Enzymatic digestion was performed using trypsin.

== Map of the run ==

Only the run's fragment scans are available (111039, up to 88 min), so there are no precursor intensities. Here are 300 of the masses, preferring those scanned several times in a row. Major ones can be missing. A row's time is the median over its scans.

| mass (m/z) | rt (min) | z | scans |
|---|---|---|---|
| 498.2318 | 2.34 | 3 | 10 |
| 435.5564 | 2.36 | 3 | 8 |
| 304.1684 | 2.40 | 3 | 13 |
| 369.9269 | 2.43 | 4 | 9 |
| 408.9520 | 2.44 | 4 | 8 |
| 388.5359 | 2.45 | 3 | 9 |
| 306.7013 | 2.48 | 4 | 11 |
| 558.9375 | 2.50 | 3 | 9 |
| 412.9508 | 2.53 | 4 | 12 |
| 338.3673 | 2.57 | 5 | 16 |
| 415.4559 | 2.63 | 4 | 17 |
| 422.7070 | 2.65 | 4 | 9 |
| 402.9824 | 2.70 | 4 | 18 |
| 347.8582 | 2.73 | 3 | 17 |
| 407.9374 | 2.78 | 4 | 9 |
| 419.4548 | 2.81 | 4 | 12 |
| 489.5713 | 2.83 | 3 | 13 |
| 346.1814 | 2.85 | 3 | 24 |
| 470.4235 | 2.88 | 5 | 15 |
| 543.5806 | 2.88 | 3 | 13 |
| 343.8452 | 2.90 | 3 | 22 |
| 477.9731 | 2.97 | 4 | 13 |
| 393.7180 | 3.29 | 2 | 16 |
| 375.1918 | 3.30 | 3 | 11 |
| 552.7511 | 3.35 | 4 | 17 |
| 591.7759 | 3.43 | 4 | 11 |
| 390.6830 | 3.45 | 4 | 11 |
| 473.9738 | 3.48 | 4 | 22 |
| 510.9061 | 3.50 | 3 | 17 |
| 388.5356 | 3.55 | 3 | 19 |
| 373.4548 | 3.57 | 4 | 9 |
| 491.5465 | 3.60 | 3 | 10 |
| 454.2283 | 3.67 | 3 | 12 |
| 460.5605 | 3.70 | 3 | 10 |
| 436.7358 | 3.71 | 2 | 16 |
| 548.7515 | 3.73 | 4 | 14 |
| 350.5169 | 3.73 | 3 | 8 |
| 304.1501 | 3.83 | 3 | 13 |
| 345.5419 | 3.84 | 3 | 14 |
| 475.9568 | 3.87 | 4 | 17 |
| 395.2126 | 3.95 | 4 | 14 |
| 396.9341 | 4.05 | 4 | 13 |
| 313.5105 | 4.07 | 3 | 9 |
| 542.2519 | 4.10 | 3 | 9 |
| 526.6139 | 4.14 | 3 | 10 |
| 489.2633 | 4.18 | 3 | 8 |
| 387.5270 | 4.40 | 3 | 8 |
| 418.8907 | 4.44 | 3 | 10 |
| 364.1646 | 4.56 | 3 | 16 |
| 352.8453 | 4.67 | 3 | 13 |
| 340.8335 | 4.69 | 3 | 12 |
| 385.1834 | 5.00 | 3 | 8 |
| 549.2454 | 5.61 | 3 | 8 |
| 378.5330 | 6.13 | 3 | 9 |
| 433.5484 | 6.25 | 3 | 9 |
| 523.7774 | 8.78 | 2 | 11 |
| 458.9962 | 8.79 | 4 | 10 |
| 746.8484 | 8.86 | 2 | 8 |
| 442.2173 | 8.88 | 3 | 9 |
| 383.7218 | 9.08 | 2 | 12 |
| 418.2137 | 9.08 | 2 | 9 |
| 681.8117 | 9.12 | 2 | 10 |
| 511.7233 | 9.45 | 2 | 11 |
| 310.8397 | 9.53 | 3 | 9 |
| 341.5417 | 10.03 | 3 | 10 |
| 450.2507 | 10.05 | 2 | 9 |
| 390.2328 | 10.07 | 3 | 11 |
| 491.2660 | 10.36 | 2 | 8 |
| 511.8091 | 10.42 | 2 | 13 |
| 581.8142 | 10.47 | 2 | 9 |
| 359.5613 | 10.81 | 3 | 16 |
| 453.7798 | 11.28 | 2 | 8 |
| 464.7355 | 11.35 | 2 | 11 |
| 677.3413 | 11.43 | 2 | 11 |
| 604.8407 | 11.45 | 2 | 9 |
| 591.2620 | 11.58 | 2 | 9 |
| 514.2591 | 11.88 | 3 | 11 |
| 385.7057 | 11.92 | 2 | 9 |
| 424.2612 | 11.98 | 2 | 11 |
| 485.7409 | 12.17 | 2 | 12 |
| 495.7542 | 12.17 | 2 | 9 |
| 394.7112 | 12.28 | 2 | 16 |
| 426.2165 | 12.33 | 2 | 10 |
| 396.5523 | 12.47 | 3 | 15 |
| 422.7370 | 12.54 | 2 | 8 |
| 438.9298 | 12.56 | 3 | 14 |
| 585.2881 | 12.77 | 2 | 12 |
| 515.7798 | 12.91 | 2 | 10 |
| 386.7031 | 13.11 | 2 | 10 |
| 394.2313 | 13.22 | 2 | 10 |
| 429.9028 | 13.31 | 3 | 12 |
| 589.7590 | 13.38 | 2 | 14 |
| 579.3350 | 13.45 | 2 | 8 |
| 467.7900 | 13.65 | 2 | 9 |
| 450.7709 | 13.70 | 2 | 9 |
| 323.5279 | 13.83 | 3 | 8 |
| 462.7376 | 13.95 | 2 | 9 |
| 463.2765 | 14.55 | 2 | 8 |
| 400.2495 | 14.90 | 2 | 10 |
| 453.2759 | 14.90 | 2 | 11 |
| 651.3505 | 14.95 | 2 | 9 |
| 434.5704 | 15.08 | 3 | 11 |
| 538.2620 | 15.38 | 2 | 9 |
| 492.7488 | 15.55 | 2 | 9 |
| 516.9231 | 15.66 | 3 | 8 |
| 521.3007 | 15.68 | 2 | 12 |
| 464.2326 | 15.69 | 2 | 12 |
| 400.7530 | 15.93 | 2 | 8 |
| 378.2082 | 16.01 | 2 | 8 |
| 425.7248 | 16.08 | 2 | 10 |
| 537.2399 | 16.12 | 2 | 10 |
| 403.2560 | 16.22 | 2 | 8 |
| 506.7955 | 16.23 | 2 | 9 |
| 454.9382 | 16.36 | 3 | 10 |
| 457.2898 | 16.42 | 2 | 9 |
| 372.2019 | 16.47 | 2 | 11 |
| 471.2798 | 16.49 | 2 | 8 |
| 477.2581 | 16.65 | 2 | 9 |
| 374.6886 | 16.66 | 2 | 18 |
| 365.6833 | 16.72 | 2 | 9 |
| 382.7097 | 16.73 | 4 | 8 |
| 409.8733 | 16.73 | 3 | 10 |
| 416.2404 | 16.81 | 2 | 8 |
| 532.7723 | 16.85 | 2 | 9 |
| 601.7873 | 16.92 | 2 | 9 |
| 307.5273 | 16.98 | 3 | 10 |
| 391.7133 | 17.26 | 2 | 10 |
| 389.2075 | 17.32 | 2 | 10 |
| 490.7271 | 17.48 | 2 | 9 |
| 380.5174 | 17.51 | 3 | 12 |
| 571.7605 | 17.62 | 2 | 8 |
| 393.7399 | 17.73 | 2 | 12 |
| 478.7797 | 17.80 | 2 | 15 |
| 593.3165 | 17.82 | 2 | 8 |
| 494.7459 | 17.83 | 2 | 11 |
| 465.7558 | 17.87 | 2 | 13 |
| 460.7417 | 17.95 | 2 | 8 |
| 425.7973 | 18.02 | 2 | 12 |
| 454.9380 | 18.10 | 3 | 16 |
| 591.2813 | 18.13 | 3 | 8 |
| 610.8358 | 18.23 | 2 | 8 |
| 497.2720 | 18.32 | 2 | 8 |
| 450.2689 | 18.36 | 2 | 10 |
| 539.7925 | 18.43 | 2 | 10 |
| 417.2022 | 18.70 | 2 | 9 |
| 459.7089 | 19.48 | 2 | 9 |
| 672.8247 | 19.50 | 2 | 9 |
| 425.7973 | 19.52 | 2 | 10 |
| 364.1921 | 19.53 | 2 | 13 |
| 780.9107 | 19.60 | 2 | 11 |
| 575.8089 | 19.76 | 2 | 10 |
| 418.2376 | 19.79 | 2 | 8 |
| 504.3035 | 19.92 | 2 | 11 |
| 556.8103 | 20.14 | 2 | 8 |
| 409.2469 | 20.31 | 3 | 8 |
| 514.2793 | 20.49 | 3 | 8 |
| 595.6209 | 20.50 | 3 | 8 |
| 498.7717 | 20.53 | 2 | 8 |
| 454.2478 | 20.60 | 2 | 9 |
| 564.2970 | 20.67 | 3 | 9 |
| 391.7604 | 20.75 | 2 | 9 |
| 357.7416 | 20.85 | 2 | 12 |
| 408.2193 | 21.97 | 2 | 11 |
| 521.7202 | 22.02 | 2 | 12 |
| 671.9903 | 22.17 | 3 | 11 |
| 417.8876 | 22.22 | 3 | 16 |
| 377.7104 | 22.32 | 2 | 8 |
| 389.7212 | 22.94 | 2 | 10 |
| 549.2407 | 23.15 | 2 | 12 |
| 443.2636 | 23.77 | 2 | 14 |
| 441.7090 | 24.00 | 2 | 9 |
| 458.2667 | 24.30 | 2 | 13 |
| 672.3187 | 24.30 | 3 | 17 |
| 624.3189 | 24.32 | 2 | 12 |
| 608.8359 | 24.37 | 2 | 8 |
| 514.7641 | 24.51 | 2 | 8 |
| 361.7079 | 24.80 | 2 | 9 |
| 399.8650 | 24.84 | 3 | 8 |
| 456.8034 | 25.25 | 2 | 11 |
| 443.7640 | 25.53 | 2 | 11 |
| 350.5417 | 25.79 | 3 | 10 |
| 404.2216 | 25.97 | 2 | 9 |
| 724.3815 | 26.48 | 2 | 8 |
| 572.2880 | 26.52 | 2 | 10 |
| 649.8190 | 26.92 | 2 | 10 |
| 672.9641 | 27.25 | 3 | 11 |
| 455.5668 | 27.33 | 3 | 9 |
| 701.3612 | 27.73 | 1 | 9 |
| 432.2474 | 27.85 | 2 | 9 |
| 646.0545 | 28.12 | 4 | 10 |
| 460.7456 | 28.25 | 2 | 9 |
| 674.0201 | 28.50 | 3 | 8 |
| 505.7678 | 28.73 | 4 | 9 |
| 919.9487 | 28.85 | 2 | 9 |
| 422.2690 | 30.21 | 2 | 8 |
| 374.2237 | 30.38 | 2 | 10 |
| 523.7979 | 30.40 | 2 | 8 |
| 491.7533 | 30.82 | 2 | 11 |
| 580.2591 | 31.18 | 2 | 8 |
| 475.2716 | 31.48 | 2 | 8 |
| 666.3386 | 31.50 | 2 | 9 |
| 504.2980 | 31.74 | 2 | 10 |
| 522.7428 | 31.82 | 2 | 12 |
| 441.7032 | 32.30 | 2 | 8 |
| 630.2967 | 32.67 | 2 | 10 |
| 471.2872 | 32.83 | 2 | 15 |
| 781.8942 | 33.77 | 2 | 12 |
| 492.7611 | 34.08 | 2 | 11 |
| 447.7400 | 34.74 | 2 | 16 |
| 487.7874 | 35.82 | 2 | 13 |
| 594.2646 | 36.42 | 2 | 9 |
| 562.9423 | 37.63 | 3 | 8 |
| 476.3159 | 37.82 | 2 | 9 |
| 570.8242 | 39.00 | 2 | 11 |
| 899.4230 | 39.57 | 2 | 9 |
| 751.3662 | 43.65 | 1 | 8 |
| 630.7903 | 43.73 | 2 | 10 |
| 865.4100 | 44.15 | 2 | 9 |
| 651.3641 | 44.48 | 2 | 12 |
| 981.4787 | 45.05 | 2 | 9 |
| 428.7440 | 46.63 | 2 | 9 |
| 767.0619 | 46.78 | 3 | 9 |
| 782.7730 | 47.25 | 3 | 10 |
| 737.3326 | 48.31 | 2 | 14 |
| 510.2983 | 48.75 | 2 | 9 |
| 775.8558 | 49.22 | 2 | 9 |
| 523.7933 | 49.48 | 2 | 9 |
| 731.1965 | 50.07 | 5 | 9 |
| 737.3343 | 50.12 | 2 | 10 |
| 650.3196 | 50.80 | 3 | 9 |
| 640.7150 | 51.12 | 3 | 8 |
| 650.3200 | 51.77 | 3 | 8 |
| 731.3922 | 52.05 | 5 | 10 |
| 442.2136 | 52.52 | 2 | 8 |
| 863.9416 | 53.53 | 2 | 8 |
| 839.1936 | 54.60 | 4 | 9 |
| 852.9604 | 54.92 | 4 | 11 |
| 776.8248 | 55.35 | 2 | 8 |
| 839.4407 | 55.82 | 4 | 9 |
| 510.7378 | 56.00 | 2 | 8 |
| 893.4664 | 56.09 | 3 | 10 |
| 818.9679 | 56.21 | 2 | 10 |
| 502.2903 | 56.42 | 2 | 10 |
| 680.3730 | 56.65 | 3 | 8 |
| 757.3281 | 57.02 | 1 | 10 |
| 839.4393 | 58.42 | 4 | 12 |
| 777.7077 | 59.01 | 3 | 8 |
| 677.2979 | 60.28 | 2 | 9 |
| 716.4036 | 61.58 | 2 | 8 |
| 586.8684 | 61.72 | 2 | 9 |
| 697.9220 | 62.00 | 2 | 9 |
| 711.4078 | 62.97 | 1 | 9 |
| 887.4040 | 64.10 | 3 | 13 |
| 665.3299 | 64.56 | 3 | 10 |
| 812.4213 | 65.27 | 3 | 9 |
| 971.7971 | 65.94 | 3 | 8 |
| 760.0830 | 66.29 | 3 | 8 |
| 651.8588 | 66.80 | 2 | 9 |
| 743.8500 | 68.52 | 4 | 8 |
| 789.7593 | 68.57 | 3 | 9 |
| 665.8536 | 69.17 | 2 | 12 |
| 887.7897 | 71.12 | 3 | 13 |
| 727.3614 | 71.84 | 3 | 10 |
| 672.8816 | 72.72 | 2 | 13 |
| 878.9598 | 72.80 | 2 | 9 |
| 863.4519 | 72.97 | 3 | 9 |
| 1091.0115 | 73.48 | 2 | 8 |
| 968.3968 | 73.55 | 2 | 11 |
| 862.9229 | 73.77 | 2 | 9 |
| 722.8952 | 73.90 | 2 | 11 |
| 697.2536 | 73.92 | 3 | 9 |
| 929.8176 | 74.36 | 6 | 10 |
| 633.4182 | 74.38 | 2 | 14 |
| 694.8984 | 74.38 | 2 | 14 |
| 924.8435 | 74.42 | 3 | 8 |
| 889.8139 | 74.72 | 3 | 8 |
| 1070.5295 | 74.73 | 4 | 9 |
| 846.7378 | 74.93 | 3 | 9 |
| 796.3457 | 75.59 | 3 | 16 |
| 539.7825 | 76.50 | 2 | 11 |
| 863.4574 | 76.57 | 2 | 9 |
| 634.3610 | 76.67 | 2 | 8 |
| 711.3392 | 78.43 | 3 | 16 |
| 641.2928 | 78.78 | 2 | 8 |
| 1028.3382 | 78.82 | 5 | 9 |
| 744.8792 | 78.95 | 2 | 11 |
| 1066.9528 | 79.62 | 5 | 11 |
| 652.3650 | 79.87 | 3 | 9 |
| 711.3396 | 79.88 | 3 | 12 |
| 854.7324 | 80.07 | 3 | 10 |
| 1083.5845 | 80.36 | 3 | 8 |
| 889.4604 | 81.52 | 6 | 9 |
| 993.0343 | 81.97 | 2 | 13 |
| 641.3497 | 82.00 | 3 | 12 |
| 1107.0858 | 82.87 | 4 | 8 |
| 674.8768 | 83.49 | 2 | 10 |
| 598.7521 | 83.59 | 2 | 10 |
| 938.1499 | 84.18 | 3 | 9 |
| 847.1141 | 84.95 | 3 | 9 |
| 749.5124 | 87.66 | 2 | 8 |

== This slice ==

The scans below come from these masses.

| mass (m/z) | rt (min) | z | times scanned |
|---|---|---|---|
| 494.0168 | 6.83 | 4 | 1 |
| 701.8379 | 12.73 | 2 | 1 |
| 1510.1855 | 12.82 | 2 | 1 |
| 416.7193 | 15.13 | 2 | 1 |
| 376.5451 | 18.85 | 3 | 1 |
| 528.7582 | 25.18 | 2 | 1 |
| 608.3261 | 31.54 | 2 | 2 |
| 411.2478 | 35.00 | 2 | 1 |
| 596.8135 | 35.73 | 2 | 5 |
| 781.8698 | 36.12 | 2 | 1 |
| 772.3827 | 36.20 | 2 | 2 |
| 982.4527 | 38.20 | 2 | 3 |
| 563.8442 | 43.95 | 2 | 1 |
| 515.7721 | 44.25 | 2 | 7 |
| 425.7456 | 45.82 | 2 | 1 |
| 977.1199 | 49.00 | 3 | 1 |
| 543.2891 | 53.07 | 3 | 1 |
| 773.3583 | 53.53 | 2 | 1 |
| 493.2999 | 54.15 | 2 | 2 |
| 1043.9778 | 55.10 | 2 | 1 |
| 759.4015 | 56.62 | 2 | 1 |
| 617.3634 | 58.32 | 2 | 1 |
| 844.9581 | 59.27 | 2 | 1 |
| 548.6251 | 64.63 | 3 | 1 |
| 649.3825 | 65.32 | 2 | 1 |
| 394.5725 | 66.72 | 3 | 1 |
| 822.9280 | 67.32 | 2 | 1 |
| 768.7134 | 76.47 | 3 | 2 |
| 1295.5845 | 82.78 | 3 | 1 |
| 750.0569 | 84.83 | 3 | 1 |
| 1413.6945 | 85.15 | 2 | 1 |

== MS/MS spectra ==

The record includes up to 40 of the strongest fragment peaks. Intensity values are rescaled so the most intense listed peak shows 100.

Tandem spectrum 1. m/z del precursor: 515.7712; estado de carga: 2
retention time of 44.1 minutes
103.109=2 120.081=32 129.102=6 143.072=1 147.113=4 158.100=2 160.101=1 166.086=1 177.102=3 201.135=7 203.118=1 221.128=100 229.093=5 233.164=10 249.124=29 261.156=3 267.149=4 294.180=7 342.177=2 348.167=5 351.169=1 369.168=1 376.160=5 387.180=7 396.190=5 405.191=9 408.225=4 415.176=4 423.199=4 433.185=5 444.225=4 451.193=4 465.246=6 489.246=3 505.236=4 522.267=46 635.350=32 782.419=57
Labelled peaks:
147.113: y1 +K
294.180: y2 +F
408.225: y3 +N
465.246: y4 +G
522.267: y5 +G
635.350: y6 +I
782.419: y7 +F
249.124: b2 +TF
396.190: b3 +F
129.102: y1-H2O
505.236: y5-NH3
221.128: a2
229.093: int GGN
342.177: int IGGN
376.160: int GGNF
120.081: immonium F
Sequences that fit:
1. TFFIGGNFK: firm

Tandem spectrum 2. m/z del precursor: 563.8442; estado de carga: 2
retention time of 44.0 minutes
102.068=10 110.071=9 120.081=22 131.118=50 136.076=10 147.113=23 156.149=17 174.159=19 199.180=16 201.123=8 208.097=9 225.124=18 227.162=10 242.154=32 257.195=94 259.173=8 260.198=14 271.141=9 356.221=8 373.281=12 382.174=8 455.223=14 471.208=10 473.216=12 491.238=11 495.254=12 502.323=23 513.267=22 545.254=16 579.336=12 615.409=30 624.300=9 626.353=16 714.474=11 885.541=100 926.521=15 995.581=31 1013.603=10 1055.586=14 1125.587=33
Labelled peaks:
147.113: y1 +K
260.198: y2 +L
373.281: y3 +I
502.323: y4 +E
615.409: y5 +I
714.474: y6 +V
885.541: y8 +GN
1013.603: y9 +Q
242.154: b2 +LQ
995.581: y9-H2O
225.124: b2-NH3
495.254: b5-NH3
271.141: int GNV
356.221: int IEI
Sequences that fit:
1. LQGNVIEILK: firm

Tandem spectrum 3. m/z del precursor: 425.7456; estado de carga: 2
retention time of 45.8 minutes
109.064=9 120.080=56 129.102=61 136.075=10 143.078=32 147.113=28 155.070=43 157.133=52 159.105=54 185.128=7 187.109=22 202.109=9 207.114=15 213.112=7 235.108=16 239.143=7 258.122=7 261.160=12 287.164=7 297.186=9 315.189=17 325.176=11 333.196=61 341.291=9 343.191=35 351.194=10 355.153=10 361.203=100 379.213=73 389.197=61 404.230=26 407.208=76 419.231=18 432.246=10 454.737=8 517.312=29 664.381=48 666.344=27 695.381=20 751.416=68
Labelled peaks:
147.113: y1 +K
333.196: y2 +W
404.230: y3 +A
517.312: y4 +L
664.381: y5 +F
751.416: y6 +S
187.109: b2 +VS
129.102: y1-H2O
419.231: int SFLA
120.080: immonium F
Sequences that fit:
1. VSFLAWK: firm

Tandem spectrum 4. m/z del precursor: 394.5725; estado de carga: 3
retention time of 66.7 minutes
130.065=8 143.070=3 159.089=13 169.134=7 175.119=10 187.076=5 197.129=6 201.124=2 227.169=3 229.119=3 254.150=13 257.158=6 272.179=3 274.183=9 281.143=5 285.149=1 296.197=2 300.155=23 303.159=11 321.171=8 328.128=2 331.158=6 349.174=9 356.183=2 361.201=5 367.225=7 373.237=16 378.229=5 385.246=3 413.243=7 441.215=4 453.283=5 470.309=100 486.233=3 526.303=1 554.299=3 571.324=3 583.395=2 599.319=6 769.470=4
Labelled peaks:
175.119: y1 +R
274.183: y2 +V
470.309: y4 +PV
583.395: y5 +I
769.470: y6 +W
385.246: y6^2+
300.155: b3 +ADL
413.243: b4 +L
599.319: b5 +W
257.158: y2-NH3
453.283: y4-NH3
571.324: a5
169.134: int PV-CO
197.129: int PV
201.124: int DL-CO
229.119: int DL
296.197: int PVV
159.089: immonium W
Sequences that fit:
1. ADLLWIPVVR: firm

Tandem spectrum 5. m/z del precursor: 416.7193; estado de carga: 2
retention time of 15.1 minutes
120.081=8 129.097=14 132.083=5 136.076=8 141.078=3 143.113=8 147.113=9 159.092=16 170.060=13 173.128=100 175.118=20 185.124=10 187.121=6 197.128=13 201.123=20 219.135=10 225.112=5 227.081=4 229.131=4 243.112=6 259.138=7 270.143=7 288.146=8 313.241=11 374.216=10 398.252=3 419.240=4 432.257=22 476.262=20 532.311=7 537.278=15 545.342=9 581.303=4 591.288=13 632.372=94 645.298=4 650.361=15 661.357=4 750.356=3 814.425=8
Labelled peaks:
175.118: y1 +R
419.240: y3 +PF
476.262: y4 +G
591.288: y5 +D
120.081: immonium F
Sequences that fit:
1. QLDGPFR: good

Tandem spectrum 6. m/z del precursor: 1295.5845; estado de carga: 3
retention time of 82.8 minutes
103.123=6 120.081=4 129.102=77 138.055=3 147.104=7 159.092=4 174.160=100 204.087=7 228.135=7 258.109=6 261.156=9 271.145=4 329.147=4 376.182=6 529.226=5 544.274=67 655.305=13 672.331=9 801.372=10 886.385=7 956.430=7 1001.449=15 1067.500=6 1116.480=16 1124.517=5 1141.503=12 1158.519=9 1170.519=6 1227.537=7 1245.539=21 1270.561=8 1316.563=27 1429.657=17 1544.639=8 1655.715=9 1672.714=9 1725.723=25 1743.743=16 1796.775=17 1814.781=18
Labelled peaks:
261.156: y2 +NK
376.182: y3 +D
544.274: y5 +PA
672.331: y6 +Q
801.372: y7 +E
1001.449: y9 +AE
1116.480: y10 +D
1245.539: y11 +E
1316.563: y12 +A
1429.657: y13 +L
1158.519: b10
1544.639: b13 +EQE
1672.714: b14 +Q
1743.743: b15 +A
1814.781: b16 +A
129.102: y1-H2O
655.305: y6-NH3
1725.723: b15-H2O
1796.775: b16-H2O
258.109: int EQ
329.147: int EQA
159.092: immonium W
Sequences that fit:
1. QGWGDDEKELEQEQAAIADAAAELAEDAEEQPADNK: good

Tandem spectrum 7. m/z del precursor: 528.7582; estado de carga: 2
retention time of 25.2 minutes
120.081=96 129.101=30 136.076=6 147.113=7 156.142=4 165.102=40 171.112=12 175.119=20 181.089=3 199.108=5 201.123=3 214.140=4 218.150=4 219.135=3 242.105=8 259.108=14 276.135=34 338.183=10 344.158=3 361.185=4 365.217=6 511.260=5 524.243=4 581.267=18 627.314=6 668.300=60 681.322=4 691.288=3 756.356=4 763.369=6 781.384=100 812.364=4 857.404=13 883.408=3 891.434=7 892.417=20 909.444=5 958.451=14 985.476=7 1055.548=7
Labelled peaks:
175.119: y1 +R
361.185: y3 +AD
524.243: y4 +Y
581.267: y5 +G
668.300: y6 +S
781.384: y7 +L
909.444: y8 +Q
276.135: b2 +FQ
344.158: y3-NH3
763.369: y7-H2O
891.434: y8-H2O
892.417: y8-NH3
259.108: b2-NH3
201.123: int LS
120.081: immonium F
136.076: immonium Y
Sequences that fit:
1. FQLSGYADR: firm

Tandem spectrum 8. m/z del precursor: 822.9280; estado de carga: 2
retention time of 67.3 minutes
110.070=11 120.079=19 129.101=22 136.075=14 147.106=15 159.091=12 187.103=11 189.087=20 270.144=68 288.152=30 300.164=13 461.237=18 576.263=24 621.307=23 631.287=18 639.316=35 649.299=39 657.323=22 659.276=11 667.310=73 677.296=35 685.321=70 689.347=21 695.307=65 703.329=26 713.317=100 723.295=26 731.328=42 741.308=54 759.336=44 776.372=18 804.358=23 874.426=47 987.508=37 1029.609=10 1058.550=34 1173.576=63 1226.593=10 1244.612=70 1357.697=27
Labelled peaks:
461.237: y4
576.263: y5 +N[Deamidated]
689.347: y6 +I
874.426: y8 +NA
987.508: y9 +L
1058.550: y10 +A
1173.576: y11 +D
1244.612: y12 +A
1357.697: y13 +L
189.087: b2 +TS
288.152: b3 +V
129.101: y1-H2O
1226.593: y12-H2O
270.144: b3-H2O
Sequences that fit:
1. TSVLADALNAIN[Deamidated]NAEK: good

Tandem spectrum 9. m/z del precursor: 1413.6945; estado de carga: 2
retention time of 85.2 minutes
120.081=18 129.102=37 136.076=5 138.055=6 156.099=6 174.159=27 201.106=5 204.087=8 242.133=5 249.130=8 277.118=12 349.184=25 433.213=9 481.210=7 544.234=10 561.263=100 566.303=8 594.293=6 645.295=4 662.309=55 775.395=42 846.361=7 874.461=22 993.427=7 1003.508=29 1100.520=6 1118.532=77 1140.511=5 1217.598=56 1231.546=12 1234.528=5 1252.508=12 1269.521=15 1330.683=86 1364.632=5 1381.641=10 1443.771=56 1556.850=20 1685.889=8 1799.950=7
Labelled peaks:
349.184: y3 +SSR
561.263: y5 +PD
662.309: y6 +T
775.395: y7 +L
874.461: y8 +V
1003.508: y9 +E
1118.532: y10 +D
1217.598: y11 +V
1330.683: y12 +L
1443.771: y13 +I
1556.850: y14 +I
1685.889: y15 +E
1799.950: y16 +N
277.118: b2 +FE
481.210: b4 +FG
594.293: b5 +I
1269.521: b11
544.234: y5-NH3
1100.520: y10-H2O
1252.508: b11-NH3
120.081: immonium F
Sequences that fit:
1. FEFGIDESTNEIILVDEVLTPDSSR isolated at M+1: firm

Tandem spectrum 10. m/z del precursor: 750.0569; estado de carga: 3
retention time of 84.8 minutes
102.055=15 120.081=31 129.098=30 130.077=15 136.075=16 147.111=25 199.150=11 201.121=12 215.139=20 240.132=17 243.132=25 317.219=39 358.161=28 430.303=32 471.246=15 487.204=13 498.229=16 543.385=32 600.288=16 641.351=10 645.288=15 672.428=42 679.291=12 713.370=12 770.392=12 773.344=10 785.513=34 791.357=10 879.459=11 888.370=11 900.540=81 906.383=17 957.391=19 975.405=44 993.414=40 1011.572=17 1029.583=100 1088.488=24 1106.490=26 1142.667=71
Labelled peaks:
147.111: y1 +K
317.219: y3 +GI
430.303: y4 +L
543.385: y5 +L
672.428: y6 +E
785.513: y7 +L
900.540: y8 +D
1029.583: y9 +E
1142.667: y10 +L
791.357: b6
906.383: b7 +D
993.414: b8 +S
1106.490: b9 +I
1011.572: y9-H2O
240.132: b2-H2O
645.288: b5-H2O
773.344: b6-H2O
888.370: b7-H2O
975.405: b8-H2O
1088.488: b9-H2O
102.055: a1
215.139: int LE-CO
243.132: int LE
358.161: int LED
471.246: int ILED
487.204: int EDLE
120.081: immonium F
Sequences that fit:
1. EKEEFQDSILEDLELLGIK: firm

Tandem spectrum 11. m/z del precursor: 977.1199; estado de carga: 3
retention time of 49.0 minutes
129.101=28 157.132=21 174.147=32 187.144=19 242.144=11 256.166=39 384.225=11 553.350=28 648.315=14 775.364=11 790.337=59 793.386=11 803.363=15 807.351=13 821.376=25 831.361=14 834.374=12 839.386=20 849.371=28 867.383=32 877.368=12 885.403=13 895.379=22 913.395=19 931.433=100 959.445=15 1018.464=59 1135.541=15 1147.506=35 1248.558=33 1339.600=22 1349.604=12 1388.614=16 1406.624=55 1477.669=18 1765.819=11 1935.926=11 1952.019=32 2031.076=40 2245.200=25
Labelled peaks:
648.315: y4
834.374: y6 +GE
931.433: y7 +P
1018.464: y8 +S
1147.506: y9 +E
1248.558: y10 +T
1349.604: y11 +T
1406.624: y12 +G
1477.669: y13 +A
256.166: b3 +AIA
1135.541: b12
1339.600: b14 +GM[Oxidation]
1388.614: y12-H2O
157.132: a2
Sequences that fit:
1. AIALGASTVM[Dioxidation]MGGM[Oxidation]LAGTTESPGEYFYR: speculative
2. AIALGASTVMM[Dioxidation]GGM[Oxidation]LAGTTESPGEYFYR: speculative
3. AIALGASTVM[Dioxidation]M[Oxidation]GGMLAGTTESPGEYFYR: speculative

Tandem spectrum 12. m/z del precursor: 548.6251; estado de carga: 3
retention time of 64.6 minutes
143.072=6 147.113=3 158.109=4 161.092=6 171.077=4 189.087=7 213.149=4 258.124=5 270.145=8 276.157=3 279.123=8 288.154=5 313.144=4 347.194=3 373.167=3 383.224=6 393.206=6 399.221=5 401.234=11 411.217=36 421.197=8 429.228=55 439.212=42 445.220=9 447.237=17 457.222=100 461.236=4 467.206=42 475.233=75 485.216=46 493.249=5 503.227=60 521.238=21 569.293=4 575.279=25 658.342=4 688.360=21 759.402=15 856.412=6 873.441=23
Compared with scan 8, this peptide measures about 0.99 Da lighter. Recurring here: scan 8's b2, b3 and y4. Shifted by that mass: that scan's y5 to 575.279, y6 to 688.360, y8 to 873.441.
Labelled peaks:
147.113: y1 +K
276.157: y2 +E
347.194: y3 +A
461.236: y4 +N
575.279: y5 +N
688.360: y6 +I
759.402: y7 +A
873.441: y8 +N
189.087: b2 +TS
288.154: b3 +V
401.234: b4 +L
658.342: b7 +ADA
856.412: y8-NH3
171.077: b2-H2O
270.145: b3-H2O
383.224: b4-H2O
569.293: b6-H2O
161.092: a2
399.221: int VLAD
Sequences that fit:
1. TSVLADALNAINNAEK: firm

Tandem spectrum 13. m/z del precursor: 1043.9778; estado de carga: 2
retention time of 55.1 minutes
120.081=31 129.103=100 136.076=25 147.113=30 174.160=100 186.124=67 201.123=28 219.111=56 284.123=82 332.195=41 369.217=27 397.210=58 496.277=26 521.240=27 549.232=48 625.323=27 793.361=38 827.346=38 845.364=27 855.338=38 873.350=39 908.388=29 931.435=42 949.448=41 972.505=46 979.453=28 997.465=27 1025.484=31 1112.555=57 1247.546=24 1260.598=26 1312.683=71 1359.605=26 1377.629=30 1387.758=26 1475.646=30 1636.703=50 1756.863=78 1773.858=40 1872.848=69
Labelled peaks:
147.113: y1 +K
521.240: y4 +NEM
793.361: y7 +SNA
908.388: y8 +D
219.111: b2 +AF
332.195: b3 +L
129.103: y1-H2O
120.081: immonium F
Sequences that fit:
1. AFLVGEFNNWDSNANEMK isolated at M+1: good

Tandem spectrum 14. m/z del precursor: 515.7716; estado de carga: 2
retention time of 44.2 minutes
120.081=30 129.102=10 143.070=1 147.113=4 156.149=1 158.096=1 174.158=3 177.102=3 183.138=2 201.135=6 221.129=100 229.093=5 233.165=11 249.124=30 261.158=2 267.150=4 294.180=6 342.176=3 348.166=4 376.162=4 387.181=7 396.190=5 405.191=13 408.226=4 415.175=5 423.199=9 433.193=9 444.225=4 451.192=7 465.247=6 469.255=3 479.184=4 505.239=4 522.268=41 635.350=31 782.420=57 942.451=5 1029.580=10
Same precursor as scan 1 and at about the same time. The peaks in common include scan 1's b3, y1, y2, y3, y4, y5, y6 and y7.
Labelled peaks:
147.113: y1 +K
294.180: y2 +F
408.226: y3 +N
465.247: y4 +G
522.268: y5 +G
635.350: y6 +I
782.420: y7 +F
249.124: b2 +TF
396.190: b3 +F
129.102: y1-H2O
505.239: y5-NH3
221.129: a2
229.093: int GGN
233.165: int FI-CO
261.158: int FI
342.176: int IGGN
376.162: int GGNF
120.081: immonium F
Sequences that fit:
1. TFFIGGNFK: firm

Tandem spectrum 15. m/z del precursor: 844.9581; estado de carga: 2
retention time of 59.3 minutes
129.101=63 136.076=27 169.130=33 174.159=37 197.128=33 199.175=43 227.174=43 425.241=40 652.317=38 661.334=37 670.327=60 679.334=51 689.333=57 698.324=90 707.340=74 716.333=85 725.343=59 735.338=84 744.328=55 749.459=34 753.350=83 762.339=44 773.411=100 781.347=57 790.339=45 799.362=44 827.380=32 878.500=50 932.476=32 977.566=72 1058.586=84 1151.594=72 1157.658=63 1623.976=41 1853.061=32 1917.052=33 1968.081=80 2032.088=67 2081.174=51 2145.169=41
Labelled peaks:
679.334: y6
1151.594: y10
197.128: b2 +PV
425.241: b4 +ID
129.101: y1-H2O
169.130: a2
136.076: immonium Y
Sequences that fit:
1. PVIDLPYVIENTTSK: fair

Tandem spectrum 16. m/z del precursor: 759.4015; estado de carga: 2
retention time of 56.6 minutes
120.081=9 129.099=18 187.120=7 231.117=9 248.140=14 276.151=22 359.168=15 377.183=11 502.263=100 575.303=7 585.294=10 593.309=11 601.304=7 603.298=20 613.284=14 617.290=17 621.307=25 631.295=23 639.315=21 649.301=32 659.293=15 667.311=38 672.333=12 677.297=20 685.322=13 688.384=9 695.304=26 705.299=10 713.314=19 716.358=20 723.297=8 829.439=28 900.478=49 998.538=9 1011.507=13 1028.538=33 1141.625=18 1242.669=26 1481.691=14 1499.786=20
Labelled peaks:
502.263: y4
617.290: y5 +D
716.358: y6 +V
829.439: y7 +L
900.478: y8 +A
1028.538: y9 +Q
1141.625: y10 +L
1242.669: y11 +T
377.183: b3 +QFT
1011.507: y9-NH3
359.168: b3-H2O
601.304: b5-NH3
672.333: b6-NH3
998.538: b9-H2O
248.140: a2
120.081: immonium F
Sequences that fit:
1. QFTLQALVDPETR: firm

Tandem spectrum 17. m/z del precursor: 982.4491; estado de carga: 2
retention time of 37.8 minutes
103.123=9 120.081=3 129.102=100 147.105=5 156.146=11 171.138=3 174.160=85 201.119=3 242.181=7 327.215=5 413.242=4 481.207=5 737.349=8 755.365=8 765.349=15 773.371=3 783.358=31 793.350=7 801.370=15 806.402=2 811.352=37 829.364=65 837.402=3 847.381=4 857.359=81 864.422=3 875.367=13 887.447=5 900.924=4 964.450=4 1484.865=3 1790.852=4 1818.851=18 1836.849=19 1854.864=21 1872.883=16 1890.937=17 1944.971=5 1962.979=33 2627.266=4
Labelled peaks: nothing assigned
Sequences that fit: unidentified

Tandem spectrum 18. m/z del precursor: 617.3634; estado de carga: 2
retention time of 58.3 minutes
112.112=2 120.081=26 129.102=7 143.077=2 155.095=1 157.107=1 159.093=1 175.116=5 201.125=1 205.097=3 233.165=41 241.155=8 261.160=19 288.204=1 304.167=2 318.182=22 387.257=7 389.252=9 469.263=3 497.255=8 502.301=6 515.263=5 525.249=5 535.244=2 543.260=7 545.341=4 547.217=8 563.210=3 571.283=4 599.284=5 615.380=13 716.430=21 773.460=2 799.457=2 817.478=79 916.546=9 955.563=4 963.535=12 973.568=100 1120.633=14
Labelled peaks:
175.116: y1 +R
288.204: y2 +I
502.301: y4 +DV
615.380: y5 +L
716.430: y6 +T
817.478: y7 +T
916.546: y8 +V
973.568: y9 +G
1120.633: y10 +F
261.160: b2 +LF
318.182: b3 +G
157.107: y1-H2O
955.563: y9-H2O
233.165: a2
201.125: int VT
205.097: int FG
304.167: int FGV
120.081: immonium F
Sequences that fit:
1. LFGVTTLDVIR: good
2. LFGVTTLDVLR: speculative

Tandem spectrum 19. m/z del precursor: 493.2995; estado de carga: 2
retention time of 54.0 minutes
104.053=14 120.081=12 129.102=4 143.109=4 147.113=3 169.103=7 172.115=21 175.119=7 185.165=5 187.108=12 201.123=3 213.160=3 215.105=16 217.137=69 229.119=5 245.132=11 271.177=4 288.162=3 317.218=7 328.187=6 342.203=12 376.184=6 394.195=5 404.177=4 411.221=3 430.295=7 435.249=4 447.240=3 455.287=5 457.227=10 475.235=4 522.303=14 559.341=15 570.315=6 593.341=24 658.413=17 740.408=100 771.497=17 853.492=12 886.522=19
Labelled peaks:
147.113: y1 +K
317.218: y3 +VA
559.341: y5 +EL
658.413: y6 +V
771.497: y7 +L
886.522: y8 +D
215.105: b2 +VD
328.187: b3 +L
129.102: y1-H2O
201.123: y2-NH3
435.249: y8-NH3^2+
187.108: a2
342.203: int LVE
455.287: int LVEL
457.227: int DLVE
Sequences that fit:
1. VDLVELVAK: firm

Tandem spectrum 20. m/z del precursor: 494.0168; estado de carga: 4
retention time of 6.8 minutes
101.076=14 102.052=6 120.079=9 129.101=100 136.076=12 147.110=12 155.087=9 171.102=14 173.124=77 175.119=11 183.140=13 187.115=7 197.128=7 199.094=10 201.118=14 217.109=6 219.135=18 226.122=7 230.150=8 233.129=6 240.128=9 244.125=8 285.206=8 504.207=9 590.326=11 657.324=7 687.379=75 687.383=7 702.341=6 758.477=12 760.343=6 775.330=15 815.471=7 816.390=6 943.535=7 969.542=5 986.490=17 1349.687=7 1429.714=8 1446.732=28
Labelled peaks:
175.119: y1 +R
590.326: y6
687.379: y7 +P
815.471: y8 +K
943.535: y9 +Q
1349.687: y12 +YQD
1446.732: y13 +P
1429.714: y13-NH3
504.207: int PYQD
136.076: immonium Y
Sequences that fit:
1. SIPTKPYQDQKPGTSGLR: good

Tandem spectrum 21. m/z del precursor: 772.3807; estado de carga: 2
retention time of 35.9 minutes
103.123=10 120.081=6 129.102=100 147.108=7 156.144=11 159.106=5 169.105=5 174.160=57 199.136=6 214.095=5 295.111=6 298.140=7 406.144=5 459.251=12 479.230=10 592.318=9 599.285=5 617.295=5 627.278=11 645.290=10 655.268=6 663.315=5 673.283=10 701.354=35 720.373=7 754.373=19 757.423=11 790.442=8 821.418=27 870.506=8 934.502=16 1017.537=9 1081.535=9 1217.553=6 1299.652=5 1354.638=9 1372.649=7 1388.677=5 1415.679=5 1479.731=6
Labelled peaks:
479.230: y4
592.318: y5 +L
720.373: y6 +Q
821.418: y7 +T
934.502: y8 +I
1081.535: y9 +M[Oxidation]
129.102: y1-H2O
757.423: y7-CH4SO
870.506: y8-CH4SO
1017.537: y9-CH4SO
298.140: b3-H2O
120.081: immonium F
Sequences that fit:
1. VSEFM[Oxidation]ITQLGM[Oxidation]QK: firm

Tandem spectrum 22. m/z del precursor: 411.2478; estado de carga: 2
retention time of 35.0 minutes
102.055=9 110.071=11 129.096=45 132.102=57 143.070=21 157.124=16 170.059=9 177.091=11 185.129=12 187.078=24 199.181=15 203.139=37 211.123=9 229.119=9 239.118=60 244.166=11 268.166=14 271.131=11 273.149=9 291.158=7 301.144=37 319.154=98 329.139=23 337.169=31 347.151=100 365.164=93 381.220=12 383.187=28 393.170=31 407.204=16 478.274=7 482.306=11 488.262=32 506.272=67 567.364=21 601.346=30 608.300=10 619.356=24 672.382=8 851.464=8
Labelled peaks:
132.102: y1 +L
203.139: y2 +A
407.204: b4
506.272: b5 +V
619.356: b6 +I
185.129: y2-H2O
488.262: b5-H2O
601.346: b6-H2O
672.382: b7-H2O
478.274: a5
268.166: int PAV
110.071: immonium H
Sequences that fit:
1. HTPAVIAL: firm

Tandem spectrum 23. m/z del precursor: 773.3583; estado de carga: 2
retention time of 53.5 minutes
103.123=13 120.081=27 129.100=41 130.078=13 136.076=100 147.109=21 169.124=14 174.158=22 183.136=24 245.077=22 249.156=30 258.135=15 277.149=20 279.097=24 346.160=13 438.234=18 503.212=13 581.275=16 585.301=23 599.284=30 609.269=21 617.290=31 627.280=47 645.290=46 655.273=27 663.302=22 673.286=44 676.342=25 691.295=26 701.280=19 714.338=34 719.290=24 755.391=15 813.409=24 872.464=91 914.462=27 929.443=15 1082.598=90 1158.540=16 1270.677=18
Labelled peaks:
438.234: y3 +YQK
585.301: y4 +F
714.338: y5 +E
813.409: y6 +V
914.462: y7 +T
1158.540: y9 +DE
503.212: b4
129.100: y1-H2O
120.081: immonium F
136.076: immonium Y
Sequences that fit:
1. [Gln->pyro-Glu]-QLYDETVEFYQK: firm

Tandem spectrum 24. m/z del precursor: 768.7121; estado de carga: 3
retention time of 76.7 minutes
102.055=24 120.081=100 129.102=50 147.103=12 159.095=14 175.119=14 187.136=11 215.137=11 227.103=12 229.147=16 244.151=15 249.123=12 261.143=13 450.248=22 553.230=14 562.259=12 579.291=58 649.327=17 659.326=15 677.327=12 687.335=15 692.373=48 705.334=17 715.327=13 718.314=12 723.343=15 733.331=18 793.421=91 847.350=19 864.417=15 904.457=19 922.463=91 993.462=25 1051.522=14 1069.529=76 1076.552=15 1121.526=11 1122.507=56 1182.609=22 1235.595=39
Labelled peaks:
175.119: y1 +R
450.248: y3 +QF
579.291: y4 +E
692.373: y5 +I
793.421: y6 +T
922.463: y7 +E
1069.529: y8 +F
1182.609: y9 +L
649.327: b5
864.417: b7 +SQ
993.462: b8 +E
1122.507: b9 +E
1235.595: b10 +L
562.259: y4-NH3
904.457: y7-H2O
1051.522: y8-H2O
215.137: int TI
227.103: int PE
102.055: immonium E
120.081: immonium F
Sequences that fit:
1. KFPEFSQEELFETIEQFR: firm

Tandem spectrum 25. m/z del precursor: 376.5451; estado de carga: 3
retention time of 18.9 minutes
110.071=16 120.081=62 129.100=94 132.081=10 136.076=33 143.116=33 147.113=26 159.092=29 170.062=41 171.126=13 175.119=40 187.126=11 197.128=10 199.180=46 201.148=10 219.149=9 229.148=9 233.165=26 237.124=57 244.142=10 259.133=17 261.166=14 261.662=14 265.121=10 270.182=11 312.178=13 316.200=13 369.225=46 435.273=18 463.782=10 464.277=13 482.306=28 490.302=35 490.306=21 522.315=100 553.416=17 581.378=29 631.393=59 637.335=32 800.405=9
Labelled peaks:
175.119: y1 +R
312.178: y2 +H
522.315: y4 +PI
261.662: y4^2+
637.335: y5 +D
800.405: y6 +Y
199.180: a2
110.071: immonium H
136.076: immonium Y
Sequences that fit:
1. LITYDPIHR: firm

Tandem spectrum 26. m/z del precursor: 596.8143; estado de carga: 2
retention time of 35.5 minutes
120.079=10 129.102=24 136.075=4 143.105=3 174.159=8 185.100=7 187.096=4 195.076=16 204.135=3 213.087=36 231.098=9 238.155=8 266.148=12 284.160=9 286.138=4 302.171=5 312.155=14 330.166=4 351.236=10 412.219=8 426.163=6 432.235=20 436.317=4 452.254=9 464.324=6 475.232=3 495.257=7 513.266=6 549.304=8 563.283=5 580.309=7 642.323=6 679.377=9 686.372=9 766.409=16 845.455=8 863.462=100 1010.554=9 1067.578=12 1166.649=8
Labelled peaks:
204.135: y2 +GK
452.254: y4 +TF
580.309: y5 +Q
679.377: y6 +V
766.409: y7 +S
863.462: y8 +P
432.235: y8^2+
231.098: b2 +[Acetyl]-ST
330.166: b3 +V
129.102: y1-H2O
563.283: y5-NH3
845.455: y8-H2O
213.087: b2-H2O
312.155: b3-H2O
302.171: a3
266.148: int VPS-H2O
284.160: int VPS
412.219: int PSVQ
513.266: int PSVQT
120.079: immonium F
Sequences that fit:
1. [Acetyl]-STVPSVQTFGK: firm

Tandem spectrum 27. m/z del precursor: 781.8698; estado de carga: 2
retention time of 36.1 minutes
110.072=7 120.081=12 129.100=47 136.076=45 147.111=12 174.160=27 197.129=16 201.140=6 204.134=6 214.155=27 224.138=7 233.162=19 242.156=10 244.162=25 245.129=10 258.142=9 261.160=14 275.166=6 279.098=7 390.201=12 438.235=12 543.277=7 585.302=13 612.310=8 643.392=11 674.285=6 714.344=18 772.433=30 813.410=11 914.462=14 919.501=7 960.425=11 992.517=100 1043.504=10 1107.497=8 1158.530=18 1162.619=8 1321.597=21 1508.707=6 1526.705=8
Against scan 23, this peptide measures about 17.02 Da heavier. Shared peaks include scan 23's y3, y4, y5, y6, y7 and y9.
Labelled peaks:
147.111: y1 +K
438.235: y3 +YQ
585.302: y4 +F
714.344: y5 +E
813.410: y6 +V
914.462: y7 +T
1043.504: y8 +E
1158.530: y9 +D
1321.597: y10 +Y
258.142: y2-NH3
224.138: b2-H2O
960.425: b8-H2O
1107.497: b9-H2O
214.155: a2
120.081: immonium F
136.076: immonium Y
Sequences that fit:
1. QLYDETVEFYQK: firm

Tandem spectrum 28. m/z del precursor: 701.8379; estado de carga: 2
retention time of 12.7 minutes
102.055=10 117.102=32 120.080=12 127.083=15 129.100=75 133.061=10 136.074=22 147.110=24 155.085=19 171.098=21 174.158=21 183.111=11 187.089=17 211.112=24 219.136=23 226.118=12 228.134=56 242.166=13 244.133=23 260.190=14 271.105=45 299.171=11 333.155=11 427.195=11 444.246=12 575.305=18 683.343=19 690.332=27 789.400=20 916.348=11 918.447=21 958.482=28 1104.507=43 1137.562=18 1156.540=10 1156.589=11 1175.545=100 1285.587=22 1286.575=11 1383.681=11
Labelled peaks:
575.305: y5
690.332: y6 +D
789.400: y7 +V
918.447: y8 +E
1104.507: y10 +GE
1175.545: y11 +A
228.134: b2 +VQ
299.171: b3 +A
1285.587: y12-H2O
1286.575: y12-NH3
102.055: immonium E
Sequences that fit:
1. VQAGEEVDAEDLK: firm

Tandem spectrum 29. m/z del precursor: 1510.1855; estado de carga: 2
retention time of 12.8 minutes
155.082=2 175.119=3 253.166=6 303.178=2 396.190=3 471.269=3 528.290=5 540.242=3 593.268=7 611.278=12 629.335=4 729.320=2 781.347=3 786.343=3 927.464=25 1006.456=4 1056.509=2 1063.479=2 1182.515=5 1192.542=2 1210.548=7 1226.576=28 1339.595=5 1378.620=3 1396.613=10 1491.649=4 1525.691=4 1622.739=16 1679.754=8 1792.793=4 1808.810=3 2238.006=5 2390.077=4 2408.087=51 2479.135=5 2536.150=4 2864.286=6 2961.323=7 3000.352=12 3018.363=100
Labelled peaks:
175.119: y1 +R
303.178: y3 +GA
471.269: y5 +PA
528.290: y6 +G
629.335: y7 +T
927.464: y10 +P[Oxidation]GQ
1056.509: y11 +E
1226.576: y13 +P[Oxidation]G
155.082: b2 +GP
396.190: b5 +P[Oxidation]GA
Sequences that fit:
1. GPP[Oxidation]GAVGAP[Oxidation]GP[Oxidation]QGFQGP[Oxidation]AGEP[Oxidation]GEP[Oxidation]GQTGPAGAR: speculative

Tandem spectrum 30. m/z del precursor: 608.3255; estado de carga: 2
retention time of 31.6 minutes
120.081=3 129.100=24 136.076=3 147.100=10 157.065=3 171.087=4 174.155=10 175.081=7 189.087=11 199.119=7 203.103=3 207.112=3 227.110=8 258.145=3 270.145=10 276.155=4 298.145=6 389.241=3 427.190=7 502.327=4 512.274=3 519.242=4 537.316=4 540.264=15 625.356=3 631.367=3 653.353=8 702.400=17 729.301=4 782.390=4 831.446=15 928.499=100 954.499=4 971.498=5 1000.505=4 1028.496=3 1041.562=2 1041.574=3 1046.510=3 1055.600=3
Labelled peaks:
276.155: y2 +EK
389.241: y3 +I
502.327: y4 +L
631.367: y5 +E
702.400: y6 +A
831.446: y7 +E
928.499: y8 +P
1041.574: y9 +L
258.145: y2-H2O
270.145: b3-H2O
540.264: int PEAEL
653.353: int PEAELI
Sequences that fit:
1. SSLPEAELIEK: firm

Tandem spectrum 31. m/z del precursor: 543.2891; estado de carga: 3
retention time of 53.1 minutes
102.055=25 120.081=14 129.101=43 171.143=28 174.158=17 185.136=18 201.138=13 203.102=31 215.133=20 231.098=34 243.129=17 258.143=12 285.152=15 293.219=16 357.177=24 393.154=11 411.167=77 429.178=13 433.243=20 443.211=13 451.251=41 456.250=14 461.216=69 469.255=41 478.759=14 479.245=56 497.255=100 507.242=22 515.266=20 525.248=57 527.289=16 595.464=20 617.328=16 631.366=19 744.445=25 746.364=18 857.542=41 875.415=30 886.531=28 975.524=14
Labelled peaks:
617.328: y5
746.364: y6 +E
875.415: y7 +E
357.177: b3 +NEL
456.250: b4 +V
527.289: b5 +A
258.143: y2-NH3
102.055: immonium E
Sequences that fit:
1. NELVALLEEENVQK: good

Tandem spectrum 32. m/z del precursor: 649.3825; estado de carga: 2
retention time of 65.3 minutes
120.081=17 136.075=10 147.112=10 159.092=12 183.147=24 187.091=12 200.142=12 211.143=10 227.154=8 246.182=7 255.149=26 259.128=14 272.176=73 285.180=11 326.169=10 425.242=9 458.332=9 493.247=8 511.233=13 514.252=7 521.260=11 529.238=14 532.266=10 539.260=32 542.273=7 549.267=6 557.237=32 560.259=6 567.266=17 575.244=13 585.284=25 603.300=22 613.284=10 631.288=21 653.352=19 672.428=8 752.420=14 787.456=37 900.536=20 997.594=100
Labelled peaks:
147.112: y1 +K
246.182: y2 +V
458.332: y4 +IV
672.428: y6 +VD
787.456: y7 +D
900.536: y8 +L
997.594: y9 +P
272.176: a2
326.169: int PLD
425.242: int PLDV
653.352: int PLDVDI
159.092: immonium W
Sequences that fit:
1. WIPLDVDIVVK isolated at M+1: firm

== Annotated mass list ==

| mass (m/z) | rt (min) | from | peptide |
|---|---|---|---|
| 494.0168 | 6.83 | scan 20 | SIPTKPYQDQKPGTSGLR |
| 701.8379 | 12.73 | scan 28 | VQAGEEVDAEDLK |
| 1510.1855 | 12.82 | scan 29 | GPP[Oxidation]GAVGAP[Oxidation]GP[Oxidation]QGFQGP[Oxidation]AGEP[Oxidation]GEP[Oxidation]GQTGPAGAR (only a guess) |
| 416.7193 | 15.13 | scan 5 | QLDGPFR |
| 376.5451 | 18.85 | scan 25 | LITYDPIHR |
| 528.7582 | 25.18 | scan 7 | FQLSGYADR |
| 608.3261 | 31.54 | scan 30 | SSLPEAELIEK |
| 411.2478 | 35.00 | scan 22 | HTPAVIAL |
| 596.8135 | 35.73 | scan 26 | [Acetyl]-STVPSVQTFGK |
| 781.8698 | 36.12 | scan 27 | QLYDETVEFYQK |
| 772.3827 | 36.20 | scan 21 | VSEFM[Oxidation]ITQLGM[Oxidation]QK |
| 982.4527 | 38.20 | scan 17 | unknown |
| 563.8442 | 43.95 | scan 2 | LQGNVIEILK |
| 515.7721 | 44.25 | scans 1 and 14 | TFFIGGNFK |
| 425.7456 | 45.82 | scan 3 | VSFLAWK |
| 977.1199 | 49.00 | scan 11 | AIALGASTVM[Dioxidation]MGGM[Oxidation]LAGTTESPGEYFYR (only a guess) |
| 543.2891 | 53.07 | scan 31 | NELVALLEEENVQK |
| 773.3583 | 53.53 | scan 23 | [Gln->pyro-Glu]-QLYDETVEFYQK |
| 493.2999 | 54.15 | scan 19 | VDLVELVAK |
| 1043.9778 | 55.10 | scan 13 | AFLVGEFNNWDSNANEMK isolated at M+1 |
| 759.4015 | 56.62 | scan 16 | QFTLQALVDPETR |
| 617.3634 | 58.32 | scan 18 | LFGVTTLDVIR |
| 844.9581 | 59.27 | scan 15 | PVIDLPYVIENTTSK (uncertain) |
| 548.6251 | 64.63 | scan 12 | TSVLADALNAINNAEK |
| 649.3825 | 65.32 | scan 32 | WIPLDVDIVVK isolated at M+1 |
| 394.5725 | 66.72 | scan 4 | ADLLWIPVVR |
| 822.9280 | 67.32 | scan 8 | TSVLADALNAIN[Deamidated]NAEK |
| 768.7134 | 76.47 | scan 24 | KFPEFSQEELFETIEQFR |
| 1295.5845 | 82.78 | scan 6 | QGWGDDEKELEQEQAAIADAAAELAEDAEEQPADNK |
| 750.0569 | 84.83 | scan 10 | EKEEFQDSILEDLELLGIK |
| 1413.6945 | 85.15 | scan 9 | FEFGIDESTNEIILVDEVLTPDSSR isolated at M+1 |